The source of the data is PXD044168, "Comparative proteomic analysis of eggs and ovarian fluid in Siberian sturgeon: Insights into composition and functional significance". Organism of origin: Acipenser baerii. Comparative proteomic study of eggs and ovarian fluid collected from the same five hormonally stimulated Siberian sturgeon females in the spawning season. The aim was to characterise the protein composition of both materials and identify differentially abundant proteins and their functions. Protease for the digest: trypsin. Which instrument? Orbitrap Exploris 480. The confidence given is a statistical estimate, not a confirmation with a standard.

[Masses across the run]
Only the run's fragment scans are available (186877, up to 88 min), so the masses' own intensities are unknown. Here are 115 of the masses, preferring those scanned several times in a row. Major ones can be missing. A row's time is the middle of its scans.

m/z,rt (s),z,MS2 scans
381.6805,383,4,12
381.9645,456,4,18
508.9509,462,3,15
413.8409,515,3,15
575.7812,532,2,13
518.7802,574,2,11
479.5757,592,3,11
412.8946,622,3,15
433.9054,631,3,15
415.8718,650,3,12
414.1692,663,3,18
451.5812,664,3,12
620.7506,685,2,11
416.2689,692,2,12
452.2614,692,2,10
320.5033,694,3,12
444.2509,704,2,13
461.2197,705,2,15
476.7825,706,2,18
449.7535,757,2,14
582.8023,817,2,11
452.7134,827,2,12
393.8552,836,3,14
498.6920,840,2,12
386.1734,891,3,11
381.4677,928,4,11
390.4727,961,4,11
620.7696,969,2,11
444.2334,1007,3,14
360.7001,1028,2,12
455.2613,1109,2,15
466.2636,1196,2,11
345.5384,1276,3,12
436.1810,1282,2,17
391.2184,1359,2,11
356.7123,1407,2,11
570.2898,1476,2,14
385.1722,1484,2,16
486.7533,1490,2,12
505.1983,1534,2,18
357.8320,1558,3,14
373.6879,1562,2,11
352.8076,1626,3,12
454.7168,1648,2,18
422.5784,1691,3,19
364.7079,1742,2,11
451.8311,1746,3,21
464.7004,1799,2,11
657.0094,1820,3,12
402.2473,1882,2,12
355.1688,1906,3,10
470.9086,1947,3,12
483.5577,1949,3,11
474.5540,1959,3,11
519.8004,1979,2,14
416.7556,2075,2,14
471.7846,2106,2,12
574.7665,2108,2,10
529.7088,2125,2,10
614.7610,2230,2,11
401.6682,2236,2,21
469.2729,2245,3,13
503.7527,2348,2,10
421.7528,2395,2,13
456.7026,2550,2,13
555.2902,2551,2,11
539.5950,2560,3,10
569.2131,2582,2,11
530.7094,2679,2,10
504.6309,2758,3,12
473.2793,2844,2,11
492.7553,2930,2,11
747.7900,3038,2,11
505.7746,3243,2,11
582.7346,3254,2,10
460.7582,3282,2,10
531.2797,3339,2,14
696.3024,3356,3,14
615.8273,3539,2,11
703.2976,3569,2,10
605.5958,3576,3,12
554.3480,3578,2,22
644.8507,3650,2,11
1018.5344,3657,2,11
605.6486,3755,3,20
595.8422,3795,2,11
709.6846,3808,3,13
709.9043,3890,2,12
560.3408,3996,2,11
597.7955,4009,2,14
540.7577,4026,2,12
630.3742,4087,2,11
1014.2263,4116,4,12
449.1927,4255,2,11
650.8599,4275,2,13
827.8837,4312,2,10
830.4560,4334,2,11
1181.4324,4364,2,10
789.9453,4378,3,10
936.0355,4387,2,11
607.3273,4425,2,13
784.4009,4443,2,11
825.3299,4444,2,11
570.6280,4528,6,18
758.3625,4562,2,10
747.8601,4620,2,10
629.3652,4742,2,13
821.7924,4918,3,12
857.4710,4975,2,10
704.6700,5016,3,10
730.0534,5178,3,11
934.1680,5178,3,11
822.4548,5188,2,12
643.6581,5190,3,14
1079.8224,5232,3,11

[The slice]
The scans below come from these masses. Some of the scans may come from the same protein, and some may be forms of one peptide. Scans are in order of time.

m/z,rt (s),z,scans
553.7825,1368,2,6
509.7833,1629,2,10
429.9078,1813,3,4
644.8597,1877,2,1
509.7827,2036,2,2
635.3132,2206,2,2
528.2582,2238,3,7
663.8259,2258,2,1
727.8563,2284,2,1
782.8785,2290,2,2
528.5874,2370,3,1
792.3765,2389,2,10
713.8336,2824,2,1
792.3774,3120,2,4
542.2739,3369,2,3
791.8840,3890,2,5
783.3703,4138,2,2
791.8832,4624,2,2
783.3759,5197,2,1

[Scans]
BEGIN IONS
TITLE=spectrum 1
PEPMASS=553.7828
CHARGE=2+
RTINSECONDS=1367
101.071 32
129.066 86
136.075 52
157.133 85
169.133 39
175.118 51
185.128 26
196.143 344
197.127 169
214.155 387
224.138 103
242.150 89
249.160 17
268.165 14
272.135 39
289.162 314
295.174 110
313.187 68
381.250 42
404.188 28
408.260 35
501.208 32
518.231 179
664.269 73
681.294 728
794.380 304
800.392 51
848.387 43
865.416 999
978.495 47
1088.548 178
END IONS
First choice: QIAIYNDNR
Certainty: 0.99
From: Vitellogenin (EOD39_12989, A0A662YPP2, Acipenser ruthenus)
Fragment assignments: a1 (101.071) | Y immonium (136.075) | IA-CO internal (157.133) | y1 (175.118) | IA internal (185.128) | a2 (214.155) | b2-H2O (224.138) | b2 (242.150) | y2-NH3 (272.135) | y2 (289.162) | b3-H2O (295.174) | b3 (313.187) | y3 (404.188) | b4-H2O (408.260) | y4-NH3 (501.208) | y4 (518.231) | y5-NH3 (664.269) | y5 (681.294) | y6 (794.380) | b7-H2O (800.392) | y7-NH3 (848.387) | y7 (865.416) | y8 (978.495)

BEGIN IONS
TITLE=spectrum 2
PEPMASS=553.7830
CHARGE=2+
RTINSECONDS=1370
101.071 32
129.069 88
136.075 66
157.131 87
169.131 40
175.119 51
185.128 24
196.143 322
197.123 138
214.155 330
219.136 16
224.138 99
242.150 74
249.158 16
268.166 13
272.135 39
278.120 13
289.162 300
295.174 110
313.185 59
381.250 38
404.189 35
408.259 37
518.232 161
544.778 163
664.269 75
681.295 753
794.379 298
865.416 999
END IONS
The same precursor as scan 1 and at about the same time. Shared peaks include scan 1's b3, y1, y2, y3, y4, y5, y6 and y7.
First choice: QIAIYNDNR
Certainty: 0.99
From: Vitellogenin (EOD39_12989, A0A662YPP2, Acipenser ruthenus)
Fragment assignments: a1 (101.071) | Y immonium (136.075) | y1 (175.119) | IA internal (185.128) | a2 (214.155) | b2-H2O (224.138) | b2 (242.150) | y2-NH3 (272.135) | y2 (289.162) | b3-H2O (295.174) | b3 (313.185) | y3 (404.189) | b4-H2O (408.259) | y4 (518.232) | prec-H2O²⁺ (544.778) | y5-NH3 (664.269) | y5 (681.295) | y6 (794.379) | y7 (865.416)

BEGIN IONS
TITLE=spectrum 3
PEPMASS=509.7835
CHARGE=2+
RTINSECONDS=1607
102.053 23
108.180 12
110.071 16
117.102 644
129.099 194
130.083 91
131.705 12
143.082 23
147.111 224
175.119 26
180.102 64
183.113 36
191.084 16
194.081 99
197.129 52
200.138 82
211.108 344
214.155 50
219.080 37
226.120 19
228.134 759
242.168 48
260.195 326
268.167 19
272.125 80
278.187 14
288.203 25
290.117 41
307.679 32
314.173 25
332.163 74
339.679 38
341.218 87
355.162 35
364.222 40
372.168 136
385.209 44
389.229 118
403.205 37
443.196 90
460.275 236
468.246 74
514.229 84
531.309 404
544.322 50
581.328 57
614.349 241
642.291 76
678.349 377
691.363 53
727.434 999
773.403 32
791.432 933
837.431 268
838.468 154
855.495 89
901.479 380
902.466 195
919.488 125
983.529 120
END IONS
First choice: VQLM(+15.99)AAELK
Certainty: 0.99
From: Vitellogenin (EOD39_12989, A0A662YPP2, Acipenser ruthenus)
Fragment assignments: AA internal (143.082) | y1 (147.111) | M(+15.99)A-CO internal (191.084) | a2 (200.138) | b2-NH3 (211.108) | M(+15.99)A internal (219.080) | b2 (228.134) | y2 (260.195) | AAE internal (272.125) | M(+15.99)AA internal (290.117) | y6-CH4SO²⁺ (307.679) | AEL internal (314.173) | LM(+15.99)A internal (332.163) | y6²⁺ (339.679) | b3 (341.218) | AAEL internal (385.209) | y4 (460.275) | y5 (531.309) | y6-CH4SO (614.349) | y6 (678.349) | y7-CH4SO (727.434) | y7 (791.432) | y8-CH4SO (855.495) | y8-H2O (901.479) | y8-NH3 (902.466) | y8 (919.488)

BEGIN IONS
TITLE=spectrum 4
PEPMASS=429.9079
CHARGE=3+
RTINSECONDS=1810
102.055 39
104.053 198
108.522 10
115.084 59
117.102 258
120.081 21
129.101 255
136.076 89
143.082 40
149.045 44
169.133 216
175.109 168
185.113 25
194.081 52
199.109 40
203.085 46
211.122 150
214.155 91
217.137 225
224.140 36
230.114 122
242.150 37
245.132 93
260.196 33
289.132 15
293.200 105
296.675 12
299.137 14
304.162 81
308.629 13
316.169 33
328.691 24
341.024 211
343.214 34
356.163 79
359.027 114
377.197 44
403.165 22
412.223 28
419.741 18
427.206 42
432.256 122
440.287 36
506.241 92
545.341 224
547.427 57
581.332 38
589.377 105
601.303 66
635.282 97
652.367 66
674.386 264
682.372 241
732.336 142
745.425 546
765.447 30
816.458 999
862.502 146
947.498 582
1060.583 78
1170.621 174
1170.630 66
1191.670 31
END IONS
First choice: VQLMAAELKER
Certainty: 0.99
From: Vitellogenin (EOD39_12989, A0A662YPP2, Acipenser ruthenus)
Fragment assignments: E immonium (102.055) | M immonium (104.053) | AA internal (143.082) | MA internal (203.085) | QL-CO internal (214.155) | LM-CO internal (217.137) | QL internal (242.150) | LM internal (245.132) | y2 (304.162) | LMA internal (316.169) | y5-H2O²⁺ (328.691) | MAAE internal (403.165) | y3 (432.256) | y4 (545.341) | y5 (674.386) | y6 (745.425) | y7 (816.458) | y8 (947.498) | y9 (1060.583) | y10-H2O (1170.630)
Likely also present: KTPLLPEEAMR [z=3] - y3 (377.197) | b4 (440.287) | y4 (506.241) | y5 (635.282) | y6 (732.336)

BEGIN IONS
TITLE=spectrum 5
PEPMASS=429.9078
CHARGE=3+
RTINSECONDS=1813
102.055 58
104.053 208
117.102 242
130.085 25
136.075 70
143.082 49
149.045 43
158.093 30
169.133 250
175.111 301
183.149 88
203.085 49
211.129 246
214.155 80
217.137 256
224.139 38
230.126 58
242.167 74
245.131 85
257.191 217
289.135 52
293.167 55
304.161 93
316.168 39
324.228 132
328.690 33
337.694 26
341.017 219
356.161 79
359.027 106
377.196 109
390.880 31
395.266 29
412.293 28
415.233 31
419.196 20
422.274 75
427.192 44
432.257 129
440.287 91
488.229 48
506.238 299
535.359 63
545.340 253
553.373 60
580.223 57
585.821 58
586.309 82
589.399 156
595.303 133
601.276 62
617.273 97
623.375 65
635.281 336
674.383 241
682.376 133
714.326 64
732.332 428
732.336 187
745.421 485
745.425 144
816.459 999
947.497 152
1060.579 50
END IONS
The same precursor as scan 4 and at about the same time. The peaks in common include scan 4's y2, y3, y4, y5, y6, y7, y8 and y9.
First choice: VQLMAAELKER
Certainty: 0.99
From: Vitellogenin (EOD39_12989, A0A662YPP2, Acipenser ruthenus)
Fragment assignments: E immonium (102.055) | M immonium (104.053) | y1-NH3 (158.093) | y2 (304.161) | LMA internal (316.168) | y5-H2O²⁺ (328.690) | y5²⁺ (337.694) | y3-NH3 (415.233) | y3 (432.257) | y4 (545.340) | y10-H2O²⁺ (585.821) | y10-NH3²⁺ (586.309) | y5 (674.383) | y6 (745.421) | y7 (816.459) | y8 (947.497) | y9 (1060.579)
Likely also present: KTPLLPEEAMR [z=3] - y3 (377.196) | b4 (440.287) | y4 (506.238) | b5 (553.373) | y5 (635.281) | y6 (732.332)

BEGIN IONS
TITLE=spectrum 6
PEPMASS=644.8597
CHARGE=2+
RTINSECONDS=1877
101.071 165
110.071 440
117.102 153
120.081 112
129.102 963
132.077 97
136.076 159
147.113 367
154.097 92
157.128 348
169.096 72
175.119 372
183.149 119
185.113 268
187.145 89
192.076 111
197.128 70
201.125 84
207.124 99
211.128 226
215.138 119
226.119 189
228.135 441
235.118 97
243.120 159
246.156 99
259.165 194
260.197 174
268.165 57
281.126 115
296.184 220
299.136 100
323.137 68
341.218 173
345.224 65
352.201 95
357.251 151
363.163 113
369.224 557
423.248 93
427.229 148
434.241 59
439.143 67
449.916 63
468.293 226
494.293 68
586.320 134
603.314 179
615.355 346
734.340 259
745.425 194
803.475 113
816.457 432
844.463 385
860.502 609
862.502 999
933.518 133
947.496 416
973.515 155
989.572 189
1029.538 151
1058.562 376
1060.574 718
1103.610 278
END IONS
First choice: VQLMAAELKER selected as M+1
Certainty: 0.99
From: Vitellogenin (EOD39_12989, A0A662YPP2, Acipenser ruthenus)
Fragment assignments: Q immonium (101.071) | y1 (175.119) | b2 (228.135) | b3 (341.218) | y6 (745.425) | y7 (816.457) | y8 (947.496) | y9 (1060.574)

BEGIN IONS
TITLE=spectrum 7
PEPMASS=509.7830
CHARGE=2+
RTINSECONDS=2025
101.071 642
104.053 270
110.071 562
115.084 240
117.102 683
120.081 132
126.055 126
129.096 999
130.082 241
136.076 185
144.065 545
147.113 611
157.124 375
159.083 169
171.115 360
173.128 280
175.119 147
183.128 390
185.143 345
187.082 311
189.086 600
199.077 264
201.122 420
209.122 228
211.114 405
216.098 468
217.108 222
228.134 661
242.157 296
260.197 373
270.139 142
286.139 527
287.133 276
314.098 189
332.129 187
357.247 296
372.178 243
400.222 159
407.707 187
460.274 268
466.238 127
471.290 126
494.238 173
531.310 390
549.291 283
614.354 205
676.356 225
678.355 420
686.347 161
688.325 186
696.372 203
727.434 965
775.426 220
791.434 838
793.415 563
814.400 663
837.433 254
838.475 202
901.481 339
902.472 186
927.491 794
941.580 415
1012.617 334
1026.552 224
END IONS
The same precursor as scan 3, but 7 min later. The peaks in common include that scan's b2, y1, y2, y4, y5, y6 and y7.
First choice: VQLM(+15.99)AAELK
Certainty: 0.99
From: Vitellogenin (EOD39_12989, A0A662YPP2, Acipenser ruthenus)
Fragment assignments: Q immonium (101.071) | M immonium (104.053) | y1 (147.113) | b2 (228.134) | y2 (260.197) | y4 (460.274) | y5 (531.310) | y6-CH4SO (614.354) | y6 (678.355) | y7-CH4SO (727.434) | y7 (791.434) | y8-H2O (901.481) | y8-NH3 (902.472)

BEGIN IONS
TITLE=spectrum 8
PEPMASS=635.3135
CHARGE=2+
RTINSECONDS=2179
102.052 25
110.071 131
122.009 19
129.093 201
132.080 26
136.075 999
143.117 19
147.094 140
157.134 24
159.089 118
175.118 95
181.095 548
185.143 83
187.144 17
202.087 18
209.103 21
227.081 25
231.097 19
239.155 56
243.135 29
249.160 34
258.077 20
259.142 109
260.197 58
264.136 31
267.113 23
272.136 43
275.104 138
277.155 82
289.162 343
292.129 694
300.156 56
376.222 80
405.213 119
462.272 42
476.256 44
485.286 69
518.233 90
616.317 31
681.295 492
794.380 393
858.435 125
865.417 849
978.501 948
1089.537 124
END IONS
Against scan 2, the neutral mass is about 163.06 Da heavier. The peaks in common include scan 2's y1, y2, y4, y5, y6 and y7. Shifted by that mass: scan 2's b2 to 405.213 (b3 here), b3 to 476.256 (b4 here).
First choice: YQIAIYNDNR
Certainty: 0.99
From: Vitellogenin (EOD39_12989, A0A662YPP2, Acipenser ruthenus)
Fragment assignments: Y immonium (136.075) | y1 (175.118) | IY-CO internal (249.160) | a2 (264.136) | y2-NH3 (272.136) | b2-NH3 (275.104) | IY internal (277.155) | y2 (289.162) | b2 (292.129) | b3 (405.213) | b4 (476.256) | y4 (518.233) | y5 (681.295) | y6 (794.380) | y7 (865.417) | y8 (978.501) | y9-NH3 (1089.537)

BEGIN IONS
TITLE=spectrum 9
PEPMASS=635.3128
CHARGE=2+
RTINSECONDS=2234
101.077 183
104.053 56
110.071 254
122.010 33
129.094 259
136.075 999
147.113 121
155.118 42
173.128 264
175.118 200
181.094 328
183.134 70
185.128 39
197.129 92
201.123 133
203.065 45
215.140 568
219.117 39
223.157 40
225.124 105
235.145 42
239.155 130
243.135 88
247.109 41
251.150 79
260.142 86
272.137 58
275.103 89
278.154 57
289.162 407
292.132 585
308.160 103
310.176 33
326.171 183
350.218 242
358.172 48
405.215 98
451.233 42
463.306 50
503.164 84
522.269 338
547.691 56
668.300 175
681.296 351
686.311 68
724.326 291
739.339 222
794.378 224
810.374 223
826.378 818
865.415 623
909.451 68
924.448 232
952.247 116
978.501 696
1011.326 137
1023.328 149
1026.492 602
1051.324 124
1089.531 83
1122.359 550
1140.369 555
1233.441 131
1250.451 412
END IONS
Same precursor as scan 8. Recurring here: that scan's b2, b3, y1, y2, y5, y6, y7 and y8.
First choice: YQIAIYNDNR
Certainty: 0.99
From: Vitellogenin (EOD39_12989, A0A662YPP2, Acipenser ruthenus)
Fragment assignments: Y immonium (136.075) | y1 (175.118) | y2-NH3 (272.137) | b2-NH3 (275.103) | y2 (289.162) | b2 (292.132) | b3 (405.215) | y5 (681.296) | y6 (794.378) | y7 (865.415) | y8 (978.501) | y9-NH3 (1089.531)

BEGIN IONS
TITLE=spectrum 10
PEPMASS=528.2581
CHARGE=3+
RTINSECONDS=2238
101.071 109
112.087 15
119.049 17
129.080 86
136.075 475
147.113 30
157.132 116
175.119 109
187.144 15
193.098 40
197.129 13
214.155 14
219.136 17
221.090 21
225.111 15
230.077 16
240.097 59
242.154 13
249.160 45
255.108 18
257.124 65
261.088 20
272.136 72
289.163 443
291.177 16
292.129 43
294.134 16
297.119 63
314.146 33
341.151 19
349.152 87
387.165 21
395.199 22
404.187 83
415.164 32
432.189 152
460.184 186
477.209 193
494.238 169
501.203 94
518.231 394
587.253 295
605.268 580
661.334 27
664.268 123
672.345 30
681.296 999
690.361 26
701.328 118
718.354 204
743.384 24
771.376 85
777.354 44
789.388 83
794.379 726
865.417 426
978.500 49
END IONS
Against scan 8, this peptide measures about 313.14 Da heavier. The peaks in common include that scan's y1, y2, y4, y5, y6, y7 and y8. Moved by the same mass: scan 8's b2 to 605.268 (b5 here), b3 to 718.354 (b6 here), b4 to 789.388 (b7 here).
First choice: QQGYQIAIYNDNR
Certainty: 0.99
From: Vitellogenin (EOD39_12989, A0A662YPP2, Acipenser ruthenus)
Fragment assignments: a1 (101.071) | R-NH3 immonium (112.087) | Y immonium (136.075) | y1 (175.119) | ND internal (230.077) | b2-NH3 (240.097) | b2 (257.124) | y2-NH3 (272.136) | y2 (289.163) | YQ internal (292.129) | b3-NH3 (297.119) | b3 (314.146) | y5²⁺ (341.151) | QGY internal (349.152) | y3-NH3 (387.165) | y3 (404.187) | b4-NH3 (460.184) | b4 (477.209) | y4-NH3 (501.203) | y4 (518.231) | b5-H2O (587.253) | b5 (605.268) | y5-NH3 (664.268) | y5 (681.296) | a6 (690.361) | b6-NH3 (701.328) | b6 (718.354) | b7-H2O (771.376) | y6-NH3 (777.354) | b7 (789.388) | y6 (794.379) | y7 (865.417) | y8 (978.500)

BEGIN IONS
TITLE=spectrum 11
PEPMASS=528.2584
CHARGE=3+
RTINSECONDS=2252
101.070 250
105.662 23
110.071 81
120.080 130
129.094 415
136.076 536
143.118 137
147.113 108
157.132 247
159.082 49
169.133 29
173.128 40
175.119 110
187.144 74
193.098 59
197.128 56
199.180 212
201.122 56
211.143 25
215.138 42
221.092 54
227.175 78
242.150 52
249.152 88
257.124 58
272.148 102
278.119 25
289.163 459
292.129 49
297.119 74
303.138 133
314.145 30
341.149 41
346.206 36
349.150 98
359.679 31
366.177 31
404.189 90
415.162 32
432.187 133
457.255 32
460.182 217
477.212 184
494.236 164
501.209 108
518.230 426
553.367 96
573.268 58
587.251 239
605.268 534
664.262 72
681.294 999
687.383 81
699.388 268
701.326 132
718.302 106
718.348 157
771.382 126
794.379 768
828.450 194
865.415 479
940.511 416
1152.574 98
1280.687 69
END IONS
The same precursor as scan 10 and at about the same time. The peaks in common include that scan's y1, y2, y3, y4, y5, y5²⁺, y6 and y7.
First choice: QQGYQIAIYNDNR
Certainty: 0.99
From: Vitellogenin (EOD39_12989, A0A662YPP2, Acipenser ruthenus)
Fragment assignments: a1 (101.070) | Y immonium (136.076) | y1 (175.119) | GY-CO internal (193.098) | GY internal (221.092) | QI internal (242.150) | b2 (257.124) | y2 (289.163) | YQ internal (292.129) | b3-NH3 (297.119) | b3 (314.145) | y5²⁺ (341.149) | QGY internal (349.150) | y3 (404.189) | b4-NH3 (460.182) | b4 (477.212) | y4-NH3 (501.209) | y4 (518.230) | b5-H2O (587.251) | b5 (605.268) | y5-NH3 (664.262) | y5 (681.294) | b6-NH3 (701.326) | b6 (718.348) | b7-H2O (771.382) | y6 (794.379) | y7 (865.415)

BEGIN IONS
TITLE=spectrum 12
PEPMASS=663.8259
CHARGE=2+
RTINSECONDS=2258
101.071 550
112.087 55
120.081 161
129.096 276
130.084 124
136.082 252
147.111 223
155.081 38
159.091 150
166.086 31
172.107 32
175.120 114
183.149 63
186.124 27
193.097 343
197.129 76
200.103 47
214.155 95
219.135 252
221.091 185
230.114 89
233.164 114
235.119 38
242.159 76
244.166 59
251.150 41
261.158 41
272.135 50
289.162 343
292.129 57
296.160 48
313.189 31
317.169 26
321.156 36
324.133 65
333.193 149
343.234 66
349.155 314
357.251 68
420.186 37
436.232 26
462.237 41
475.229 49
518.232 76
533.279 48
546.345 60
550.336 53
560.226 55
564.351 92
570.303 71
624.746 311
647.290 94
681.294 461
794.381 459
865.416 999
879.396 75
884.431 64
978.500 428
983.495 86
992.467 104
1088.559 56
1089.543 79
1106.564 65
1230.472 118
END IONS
Relative to scan 8, this peptide measures about 57.02 Da heavier. Shared peaks include that scan's y1, y2, y4, y5, y6, y7 and y8. Moved by the same mass: scan 8's b2 to 349.155 (b3 here), b3 to 462.237 (b4 here), b4 to 533.279 (b5 here).
First choice: GYQIAIYNDNR
Certainty: 0.99
From: Vitellogenin (EOD39_12989, A0A662YPP2, Acipenser ruthenus)
Fragment assignments: Q immonium (101.071) | R-NH3 immonium (112.087) | y1 (175.120) | a2 (193.097) | b2 (221.091) | y2-NH3 (272.135) | y2 (289.162) | YQ internal (292.129) | QIA internal (313.189) | a3 (321.156) | b3 (349.155) | b4 (462.237) | y4 (518.232) | b5 (533.279) | y5 (681.294) | y6 (794.381) | y7 (865.416) | y8 (978.500) | y9-H2O (1088.559) | y9-NH3 (1089.543) | y9 (1106.564)

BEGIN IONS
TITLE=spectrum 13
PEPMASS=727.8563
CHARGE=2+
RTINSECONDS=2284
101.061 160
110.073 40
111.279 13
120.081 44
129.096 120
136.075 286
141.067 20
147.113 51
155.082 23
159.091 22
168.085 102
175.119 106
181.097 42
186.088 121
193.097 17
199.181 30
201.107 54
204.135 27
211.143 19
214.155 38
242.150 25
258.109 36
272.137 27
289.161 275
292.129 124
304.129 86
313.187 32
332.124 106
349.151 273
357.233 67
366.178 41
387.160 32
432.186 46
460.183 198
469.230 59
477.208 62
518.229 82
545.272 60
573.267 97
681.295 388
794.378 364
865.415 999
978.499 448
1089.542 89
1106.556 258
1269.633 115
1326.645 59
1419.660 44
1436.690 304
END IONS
Against scan 10, the neutral mass is about 128.05 Da lighter. Recurring here: scan 10's y1, y2, y4, y5, y6, y7 and y8. Shifted by that mass: that scan's b3 to 186.088 (b2 here), b4 to 349.151 (b3 here), b5 to 477.208 (b4 here).
First choice: QGYQIAIYNDNR
Certainty: 0.99
From: Vitellogenin (EOD39_12989, A0A662YPP2, Acipenser ruthenus)
Fragment assignments: Y immonium (136.075) | y1 (175.119) | b2 (186.088) | QI-CO internal (214.155) | QI internal (242.150) | y2-NH3 (272.137) | y2 (289.161) | YQ internal (292.129) | QIA internal (313.187) | b3-NH3 (332.124) | b3 (349.151) | y3-NH3 (387.160) | b4-NH3 (460.183) | b4 (477.208) | y4 (518.229) | y9-NH3²⁺ (545.272) | b5-NH3 (573.267) | y5 (681.295) | y6 (794.378) | y7 (865.415) | y8 (978.499) | y9-NH3 (1089.542) | y9 (1106.556) | y10 (1269.633) | y11 (1326.645)

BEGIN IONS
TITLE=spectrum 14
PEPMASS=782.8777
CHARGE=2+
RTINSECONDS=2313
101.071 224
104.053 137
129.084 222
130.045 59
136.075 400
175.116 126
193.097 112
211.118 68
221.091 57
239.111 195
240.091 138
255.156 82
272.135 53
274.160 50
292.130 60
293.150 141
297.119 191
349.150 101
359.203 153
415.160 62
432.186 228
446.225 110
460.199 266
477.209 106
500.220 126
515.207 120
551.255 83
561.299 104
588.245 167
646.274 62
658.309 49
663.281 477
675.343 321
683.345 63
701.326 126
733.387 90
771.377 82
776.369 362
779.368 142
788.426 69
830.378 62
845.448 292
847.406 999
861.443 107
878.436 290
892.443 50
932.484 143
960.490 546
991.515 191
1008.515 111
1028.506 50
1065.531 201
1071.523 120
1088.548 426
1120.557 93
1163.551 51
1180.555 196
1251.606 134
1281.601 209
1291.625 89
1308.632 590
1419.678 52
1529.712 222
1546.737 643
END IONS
Relative to scan 10, this peptide measures about 18.01 Da lighter. The peaks in common include that scan's b4. Shifted by that mass: scan 10's y4 to 500.220, y5 to 663.281, y6 to 776.369, y7 to 847.406, y8 to 960.490.
First choice: QQGYQIAIYND(-18.01)NR
Certainty: 0.85
Alternatives: anything else (confidence 0.15)
From: Vitellogenin (EOD39_12989, A0A662YPP2, Acipenser ruthenus)
Fragment assignments: a1 (101.071) | Y immonium (136.075) | GY-CO internal (193.097) | GY internal (221.091) | b2-H2O (239.111) | y2-NH3 (272.135) | YQ internal (292.130) | b3-NH3 (297.119) | QGY internal (349.150) | b4 (477.209) | y4 (500.220) | b5-NH3 (588.245) | y5 (663.281) | b6-NH3 (701.326) | b7-H2O (771.377) | y6 (776.369) | y7-NH3 (830.378) | y7 (847.406) | y8 (960.490) | b9 (1065.531) | y9-NH3 (1071.523) | y9 (1088.548) | y10 (1251.606) | y11 (1308.632)

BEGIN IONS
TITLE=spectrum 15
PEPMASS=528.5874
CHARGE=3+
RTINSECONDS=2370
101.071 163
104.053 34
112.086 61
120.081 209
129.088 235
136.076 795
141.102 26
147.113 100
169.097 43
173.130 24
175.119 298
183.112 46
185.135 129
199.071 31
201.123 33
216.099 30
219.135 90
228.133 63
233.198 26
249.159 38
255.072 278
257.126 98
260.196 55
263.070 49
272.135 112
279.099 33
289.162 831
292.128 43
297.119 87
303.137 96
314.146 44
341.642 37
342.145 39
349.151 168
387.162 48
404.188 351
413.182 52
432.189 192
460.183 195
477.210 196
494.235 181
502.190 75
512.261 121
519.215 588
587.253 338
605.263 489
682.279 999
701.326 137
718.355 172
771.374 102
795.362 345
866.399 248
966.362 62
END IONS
Relative to scan 11, this peptide measures about 0.99 Da heavier. Recurring here: scan 11's b2, b3, b4, b5, b6, y1, y2 and y3. Shifted by that mass, divided by the ion's charge: that scan's y4 to 519.215, y5 to 682.279, y5²⁺ to 341.642, y6 to 795.362, y7 to 866.399.
First choice: QQGYQIAIYN(+0.98)DNR
Certainty: 0.99
From: Vitellogenin (EOD39_12989, A0A662YPP2, Acipenser ruthenus)
Fragment assignments: a1 (101.071) | R-NH3 immonium (112.086) | Y immonium (136.076) | y1 (175.119) | b2 (257.126) | y2-NH3 (272.135) | YN(+0.98) internal (279.099) | y2 (289.162) | YQ internal (292.128) | b3-NH3 (297.119) | b3 (314.146) | y5²⁺ (341.642) | QGY internal (349.151) | y3-NH3 (387.162) | y3 (404.188) | b4-NH3 (460.183) | b4 (477.210) | y4-NH3 (502.190) | y4 (519.215) | b5-H2O (587.253) | b5 (605.263) | y5 (682.279) | b6-NH3 (701.326) | b6 (718.355) | b7-H2O (771.374) | y6 (795.362) | y7 (866.399)

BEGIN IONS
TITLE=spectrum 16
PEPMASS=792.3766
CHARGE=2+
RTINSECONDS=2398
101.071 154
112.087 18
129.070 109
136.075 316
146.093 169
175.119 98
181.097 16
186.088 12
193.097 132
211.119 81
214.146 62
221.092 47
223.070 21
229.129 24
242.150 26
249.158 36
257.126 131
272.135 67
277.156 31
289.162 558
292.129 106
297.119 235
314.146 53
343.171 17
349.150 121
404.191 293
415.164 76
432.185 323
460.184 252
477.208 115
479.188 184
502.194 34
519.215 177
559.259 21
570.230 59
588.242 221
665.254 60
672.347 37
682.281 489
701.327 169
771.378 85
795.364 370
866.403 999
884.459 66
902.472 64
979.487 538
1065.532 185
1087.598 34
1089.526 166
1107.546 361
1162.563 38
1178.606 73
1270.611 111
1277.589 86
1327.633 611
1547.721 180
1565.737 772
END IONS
The same neutral mass as scan 15, at another charge and at about the same time. Recurring here: that scan's b4, y1, y2, y3, y4, y5, y6 and y7.
First choice: QQGYQIAIYN(+0.98)DNR
Certainty: 0.99
From: Vitellogenin (EOD39_12989, A0A662YPP2, Acipenser ruthenus)
Fragment assignments: a1 (101.071) | R-NH3 immonium (112.087) | Y immonium (136.075) | y1 (175.119) | QG internal (186.088) | GY-CO internal (193.097) | GY internal (221.092) | a2 (229.129) | QI internal (242.150) | IY-CO internal (249.158) | b2 (257.126) | y2-NH3 (272.135) | IY internal (277.156) | y2 (289.162) | YQ internal (292.129) | b3-NH3 (297.119) | b3 (314.146) | QGY internal (349.150) | y3 (404.191) | b4-NH3 (460.184) | b4 (477.208) | y4-NH3 (502.194) | y4 (519.215) | b5-NH3 (588.242) | y5-NH3 (665.254) | y5 (682.281) | b6-NH3 (701.327) | b7-H2O (771.378) | y6 (795.364) | y7 (866.403) | b8-H2O (884.459) | b8 (902.472) | y8 (979.487) | b9 (1065.532) | y9-H2O (1089.526) | y9 (1107.546) | b10-H2O (1162.563) | y10 (1270.611) | b11-H2O (1277.589) | y11 (1327.633)

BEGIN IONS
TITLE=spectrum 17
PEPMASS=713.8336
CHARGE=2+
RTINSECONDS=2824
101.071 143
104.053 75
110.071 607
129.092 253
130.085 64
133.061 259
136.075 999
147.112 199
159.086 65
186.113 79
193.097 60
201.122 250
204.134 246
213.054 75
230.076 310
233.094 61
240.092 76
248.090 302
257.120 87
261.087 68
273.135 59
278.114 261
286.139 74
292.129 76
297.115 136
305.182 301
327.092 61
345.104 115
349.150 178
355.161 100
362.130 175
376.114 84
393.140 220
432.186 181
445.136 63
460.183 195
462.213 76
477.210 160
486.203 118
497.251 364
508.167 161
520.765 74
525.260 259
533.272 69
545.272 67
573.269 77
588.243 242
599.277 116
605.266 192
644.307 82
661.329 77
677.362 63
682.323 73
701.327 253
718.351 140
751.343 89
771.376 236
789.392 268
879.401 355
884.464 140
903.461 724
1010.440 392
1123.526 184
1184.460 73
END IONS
Relative to scan 10, this peptide measures about 156.10 Da lighter. The peaks in common include that scan's b4, b5, b6 and b7. Moved by the same mass: scan 10's y2 to 133.061 (y1 here), y3 to 248.090 (y2 here), y4 to 362.130 (y3 here).
First choice: QQGYQIAIYNDN
Certainty: 0.99
From: Vitellogenin (EOD39_12989, A0A662YPP2, Acipenser ruthenus)
Fragment assignments: a1 (101.071) | y1 (133.061) | Y immonium (136.075) | y2-H2O (230.076) | y2 (248.090) | b3-NH3 (297.115) | y3-NH3 (345.104) | QGY internal (349.150) | y3 (362.130) | YND internal (393.140) | b4-NH3 (460.183) | b4 (477.210) | y4-NH3 (508.167) | b5-NH3 (588.243) | b5 (605.266) | b6-NH3 (701.327) | b6 (718.351) | b7-H2O (771.376) | b7 (789.392) | b8-H2O (884.464)

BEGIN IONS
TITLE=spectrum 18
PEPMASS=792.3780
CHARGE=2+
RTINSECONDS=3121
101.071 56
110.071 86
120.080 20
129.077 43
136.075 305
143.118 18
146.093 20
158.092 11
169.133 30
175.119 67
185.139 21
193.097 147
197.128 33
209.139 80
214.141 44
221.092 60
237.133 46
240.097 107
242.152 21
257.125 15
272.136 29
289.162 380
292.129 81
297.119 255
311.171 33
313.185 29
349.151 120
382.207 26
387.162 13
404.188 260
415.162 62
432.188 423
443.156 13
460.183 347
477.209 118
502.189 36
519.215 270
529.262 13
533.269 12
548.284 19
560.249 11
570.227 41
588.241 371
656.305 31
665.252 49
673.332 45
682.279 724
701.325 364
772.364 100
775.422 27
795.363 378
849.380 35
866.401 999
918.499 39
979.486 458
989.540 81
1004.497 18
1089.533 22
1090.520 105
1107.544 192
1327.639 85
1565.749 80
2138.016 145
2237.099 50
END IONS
The same neutral mass as scan 15, at another charge, but 13 min later. Shared peaks include that scan's b4, y1, y2, y3, y4, y5, y6 and y7.
First choice: QQGYQIAIYN(+0.98)DNR
Certainty: 0.99
From: Vitellogenin (EOD39_12989, A0A662YPP2, Acipenser ruthenus)
Fragment assignments: a1 (101.071) | Y immonium (136.075) | y1-NH3 (158.092) | y1 (175.119) | GY-CO internal (193.097) | GY internal (221.092) | b2-NH3 (240.097) | QI internal (242.152) | b2 (257.125) | y2-NH3 (272.136) | y2 (289.162) | YQ internal (292.129) | b3-NH3 (297.119) | QIA internal (313.185) | QGY internal (349.151) | y3-NH3 (387.162) | y3 (404.188) | b4-NH3 (460.183) | b4 (477.209) | y4-NH3 (502.189) | y4 (519.215) | b5-NH3 (588.241) | y5-NH3 (665.252) | y5 (682.279) | b6-NH3 (701.325) | b7-NH3 (772.364) | y6 (795.363) | y7-NH3 (849.380) | y7 (866.401) | y8 (979.486) | y9-H2O (1089.533) | y9-NH3 (1090.520) | y9 (1107.544) | y11 (1327.639)

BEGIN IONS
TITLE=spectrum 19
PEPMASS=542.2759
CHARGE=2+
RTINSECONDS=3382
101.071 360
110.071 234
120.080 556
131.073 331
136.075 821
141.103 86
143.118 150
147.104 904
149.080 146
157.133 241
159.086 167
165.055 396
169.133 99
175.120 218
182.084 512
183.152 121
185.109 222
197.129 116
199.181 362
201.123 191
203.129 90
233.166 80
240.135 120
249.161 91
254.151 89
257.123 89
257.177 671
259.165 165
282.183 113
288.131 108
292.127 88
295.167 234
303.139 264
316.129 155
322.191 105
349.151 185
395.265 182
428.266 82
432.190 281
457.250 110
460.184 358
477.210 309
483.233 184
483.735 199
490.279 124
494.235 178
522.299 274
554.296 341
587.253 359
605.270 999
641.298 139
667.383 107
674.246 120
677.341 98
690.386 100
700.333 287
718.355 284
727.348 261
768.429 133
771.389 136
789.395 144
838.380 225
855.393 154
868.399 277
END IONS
Against scan 17, this peptide measures about 343.12 Da lighter. The peaks in common include scan 17's b4, b5, b6 and b7.
First choice: QQGYQIAIY
Certainty: 0.99
From: Vitellogenin (EOD39_12989, A0A662YPP2, Acipenser ruthenus)
Fragment assignments: a1 (101.071) | Y immonium (136.075) | y1 (182.084) | b2 (257.123) | y2 (295.167) | QGY internal (349.151) | b4-NH3 (460.184) | b4 (477.210) | b5-H2O (587.253) | b5 (605.270) | b6-H2O (700.333) | b6 (718.355) | b7-H2O (771.389) | b7 (789.395)

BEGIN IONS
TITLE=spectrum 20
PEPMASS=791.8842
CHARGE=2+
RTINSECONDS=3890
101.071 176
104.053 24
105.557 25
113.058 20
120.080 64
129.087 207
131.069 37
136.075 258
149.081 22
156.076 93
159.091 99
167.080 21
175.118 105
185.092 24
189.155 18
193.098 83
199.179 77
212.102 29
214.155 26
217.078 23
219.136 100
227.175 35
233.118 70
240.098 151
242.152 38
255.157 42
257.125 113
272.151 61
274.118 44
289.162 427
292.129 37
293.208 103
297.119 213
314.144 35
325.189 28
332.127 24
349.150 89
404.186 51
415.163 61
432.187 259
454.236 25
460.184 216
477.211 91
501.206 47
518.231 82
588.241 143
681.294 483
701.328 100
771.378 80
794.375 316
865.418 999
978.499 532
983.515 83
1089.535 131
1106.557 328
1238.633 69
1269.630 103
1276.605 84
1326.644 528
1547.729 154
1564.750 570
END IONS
Same neutral mass as scan 11, in a different charge state, but 27 min later. Shared peaks include scan 11's b4, y1, y2, y3, y4, y5, y6 and y7.
First choice: QQGYQIAIYNDNR
Certainty: 0.99
From: Vitellogenin (EOD39_12989, A0A662YPP2, Acipenser ruthenus)
Fragment assignments: a1 (101.071) | Y immonium (136.075) | y1 (175.118) | QI-CO internal (214.155) | b2-NH3 (240.098) | QI internal (242.152) | b2 (257.125) | y2 (289.162) | YQ internal (292.129) | b3-NH3 (297.119) | b3 (314.144) | QGY internal (349.150) | y3 (404.186) | b4-NH3 (460.184) | b4 (477.211) | y4-NH3 (501.206) | y4 (518.231) | b5-NH3 (588.241) | y5 (681.294) | b6-NH3 (701.328) | b7-H2O (771.378) | y6 (794.375) | y7 (865.418) | y8 (978.499) | y9-NH3 (1089.535) | y9 (1106.557) | y10 (1269.630) | b11-H2O (1276.605) | y11 (1326.644)

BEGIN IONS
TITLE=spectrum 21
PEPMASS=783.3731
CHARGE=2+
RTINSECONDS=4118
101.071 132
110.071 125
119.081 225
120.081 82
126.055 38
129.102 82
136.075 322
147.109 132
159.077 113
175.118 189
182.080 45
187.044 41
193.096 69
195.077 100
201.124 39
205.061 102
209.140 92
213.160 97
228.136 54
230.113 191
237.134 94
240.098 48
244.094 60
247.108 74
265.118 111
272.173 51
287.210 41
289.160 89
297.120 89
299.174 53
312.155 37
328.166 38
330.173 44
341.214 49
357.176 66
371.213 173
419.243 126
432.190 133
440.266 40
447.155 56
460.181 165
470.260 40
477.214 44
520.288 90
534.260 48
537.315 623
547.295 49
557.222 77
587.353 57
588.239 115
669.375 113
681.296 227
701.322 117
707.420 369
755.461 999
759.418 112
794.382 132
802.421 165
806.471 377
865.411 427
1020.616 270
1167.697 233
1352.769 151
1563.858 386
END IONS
Relative to scan 10, the neutral mass is about 17.02 Da lighter. Recurring here: scan 10's y1, y2, y5, y6 and y7. Moved by the same mass: that scan's b2 to 240.098, b3 to 297.120, b4 to 460.181, b5 to 588.239, b6 to 701.322.
First choice: (-17.03)-QQGYQIAIYNDNR
Certainty: 0.99
From: Vitellogenin (EOD39_12989, A0A662YPP2, Acipenser ruthenus)
Fragment assignments: Q immonium (101.071) | Y immonium (136.075) | y1 (175.118) | b2 (240.098) | y2 (289.160) | b3 (297.120) | a4 (432.190) | b4 (460.181) | b5 (588.239) | y5 (681.296) | b6 (701.322) | y6 (794.382) | y7 (865.411)

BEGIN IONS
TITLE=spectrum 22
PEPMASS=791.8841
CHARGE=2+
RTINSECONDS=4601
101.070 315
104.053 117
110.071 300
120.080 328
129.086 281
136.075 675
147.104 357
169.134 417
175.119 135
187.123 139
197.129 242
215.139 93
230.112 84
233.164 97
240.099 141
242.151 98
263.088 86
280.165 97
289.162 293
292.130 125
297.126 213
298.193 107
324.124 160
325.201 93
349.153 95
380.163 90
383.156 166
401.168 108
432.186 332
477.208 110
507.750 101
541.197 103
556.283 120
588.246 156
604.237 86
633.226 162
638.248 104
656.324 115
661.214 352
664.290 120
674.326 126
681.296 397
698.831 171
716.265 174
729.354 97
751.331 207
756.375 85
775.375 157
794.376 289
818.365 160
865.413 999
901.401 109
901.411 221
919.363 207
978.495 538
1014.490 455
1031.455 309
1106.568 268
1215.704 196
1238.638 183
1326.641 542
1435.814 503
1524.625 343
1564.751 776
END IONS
Same precursor as scan 20, but 12 min later. Shared peaks include that scan's y1, y2, y5, y6, y7, y8, y9 and y11.
First choice: QQGYQIAIYNDNR
Certainty: 0.99
From: Vitellogenin (EOD39_12989, A0A662YPP2, Acipenser ruthenus)
Fragment assignments: a1 (101.070) | Y immonium (136.075) | y1 (175.119) | b2-NH3 (240.099) | y2 (289.162) | QGY internal (349.153) | b4 (477.208) | b5-NH3 (588.246) | y5 (681.296) | y6 (794.376) | y7 (865.413) | y8 (978.495) | y9 (1106.568) | y11 (1326.641)

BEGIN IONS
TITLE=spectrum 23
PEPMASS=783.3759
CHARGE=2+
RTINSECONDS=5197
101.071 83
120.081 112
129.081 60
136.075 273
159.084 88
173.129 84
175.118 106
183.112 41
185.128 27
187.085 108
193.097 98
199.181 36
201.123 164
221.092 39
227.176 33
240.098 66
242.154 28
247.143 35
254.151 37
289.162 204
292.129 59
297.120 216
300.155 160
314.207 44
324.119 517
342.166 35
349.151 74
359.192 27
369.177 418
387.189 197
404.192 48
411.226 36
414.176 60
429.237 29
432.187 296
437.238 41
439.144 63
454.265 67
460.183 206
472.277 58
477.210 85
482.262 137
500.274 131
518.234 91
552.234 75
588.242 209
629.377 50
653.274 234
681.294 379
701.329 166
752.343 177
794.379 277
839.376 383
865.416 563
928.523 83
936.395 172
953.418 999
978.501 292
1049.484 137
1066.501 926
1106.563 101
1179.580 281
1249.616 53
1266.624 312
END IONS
Same precursor as scan 21, but 18 min later. Shared peaks include that scan's b4, b5, b6, y1, y2, y5, y6 and y7.
First choice: (-17.03)-QQGYQIAIYNDNR
Certainty: 0.90
From: Vitellogenin (EOD39_12989, A0A662YPP2, Acipenser ruthenus)
Fragment assignments: Q immonium (101.071) | Y immonium (136.075) | y1 (175.118) | b2 (240.098) | y2 (289.162) | b3 (297.120) | QGY internal (349.151) | y3 (404.192) | a4 (432.187) | b4 (460.183) | QGYQ internal (477.210) | y4 (518.234) | b5 (588.242) | y5 (681.294) | b6 (701.329) | y6 (794.379) | y7 (865.416) | y8 (978.501) | y9 (1106.563)
Likely also present: ADLSLLNSVTLDC(+45.99)R [z=2] - b3 (300.155) | b4 (387.189) | y3 (439.144) | b5 (500.274) | y5 (653.274) | y6 (752.343) | y7 (839.376) | y8 (953.418) | y9 (1066.501) | y10 (1179.580) | y11 (1266.624)

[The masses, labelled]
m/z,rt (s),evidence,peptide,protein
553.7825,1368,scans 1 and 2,QIAIYNDNR,Vitellogenin (A0A662YPP2)
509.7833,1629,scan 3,VQLM(+15.99)AAELK,Vitellogenin (A0A662YPP2)
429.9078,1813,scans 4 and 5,VQLMAAELKER,Vitellogenin (A0A662YPP2)
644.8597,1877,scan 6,VQLMAAELKER selected as M+1,Vitellogenin (A0A662YPP2)
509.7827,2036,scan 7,VQLM(+15.99)AAELK,Vitellogenin (A0A662YPP2)
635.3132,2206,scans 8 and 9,YQIAIYNDNR,Vitellogenin (A0A662YPP2)
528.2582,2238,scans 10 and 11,QQGYQIAIYNDNR,Vitellogenin (A0A662YPP2)
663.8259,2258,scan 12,GYQIAIYNDNR,Vitellogenin (A0A662YPP2)
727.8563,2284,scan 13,QGYQIAIYNDNR,Vitellogenin (A0A662YPP2)
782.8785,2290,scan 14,QQGYQIAIYND(-18.01)NR,Vitellogenin (A0A662YPP2)
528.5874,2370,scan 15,QQGYQIAIYN(+0.98)DNR,Vitellogenin (A0A662YPP2)
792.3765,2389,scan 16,QQGYQIAIYN(+0.98)DNR,Vitellogenin (A0A662YPP2)
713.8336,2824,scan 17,QQGYQIAIYNDN,Vitellogenin (A0A662YPP2)
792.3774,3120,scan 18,QQGYQIAIYN(+0.98)DNR,Vitellogenin (A0A662YPP2)
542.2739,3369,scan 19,QQGYQIAIY,Vitellogenin (A0A662YPP2)
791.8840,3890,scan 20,QQGYQIAIYNDNR,Vitellogenin (A0A662YPP2)
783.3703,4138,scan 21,(-17.03)-QQGYQIAIYNDNR,Vitellogenin (A0A662YPP2)
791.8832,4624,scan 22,QQGYQIAIYNDNR,Vitellogenin (A0A662YPP2)
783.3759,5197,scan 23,(-17.03)-QQGYQIAIYNDNR,Vitellogenin (A0A662YPP2)

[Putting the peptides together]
- Scans 1, 2, 3, 4, 5, 6, 7, 8, 9, 10, 11, 12, 13, 14, 15, 16, 17, 18, 19, 20, 21, 22 and 23: 9 peptides of Vitellogenin (EOD39_12989, A0A662YPP2, Acipenser ruthenus). These scans cover residues 1180-1192 and 1198-1208 of its 1635 residues.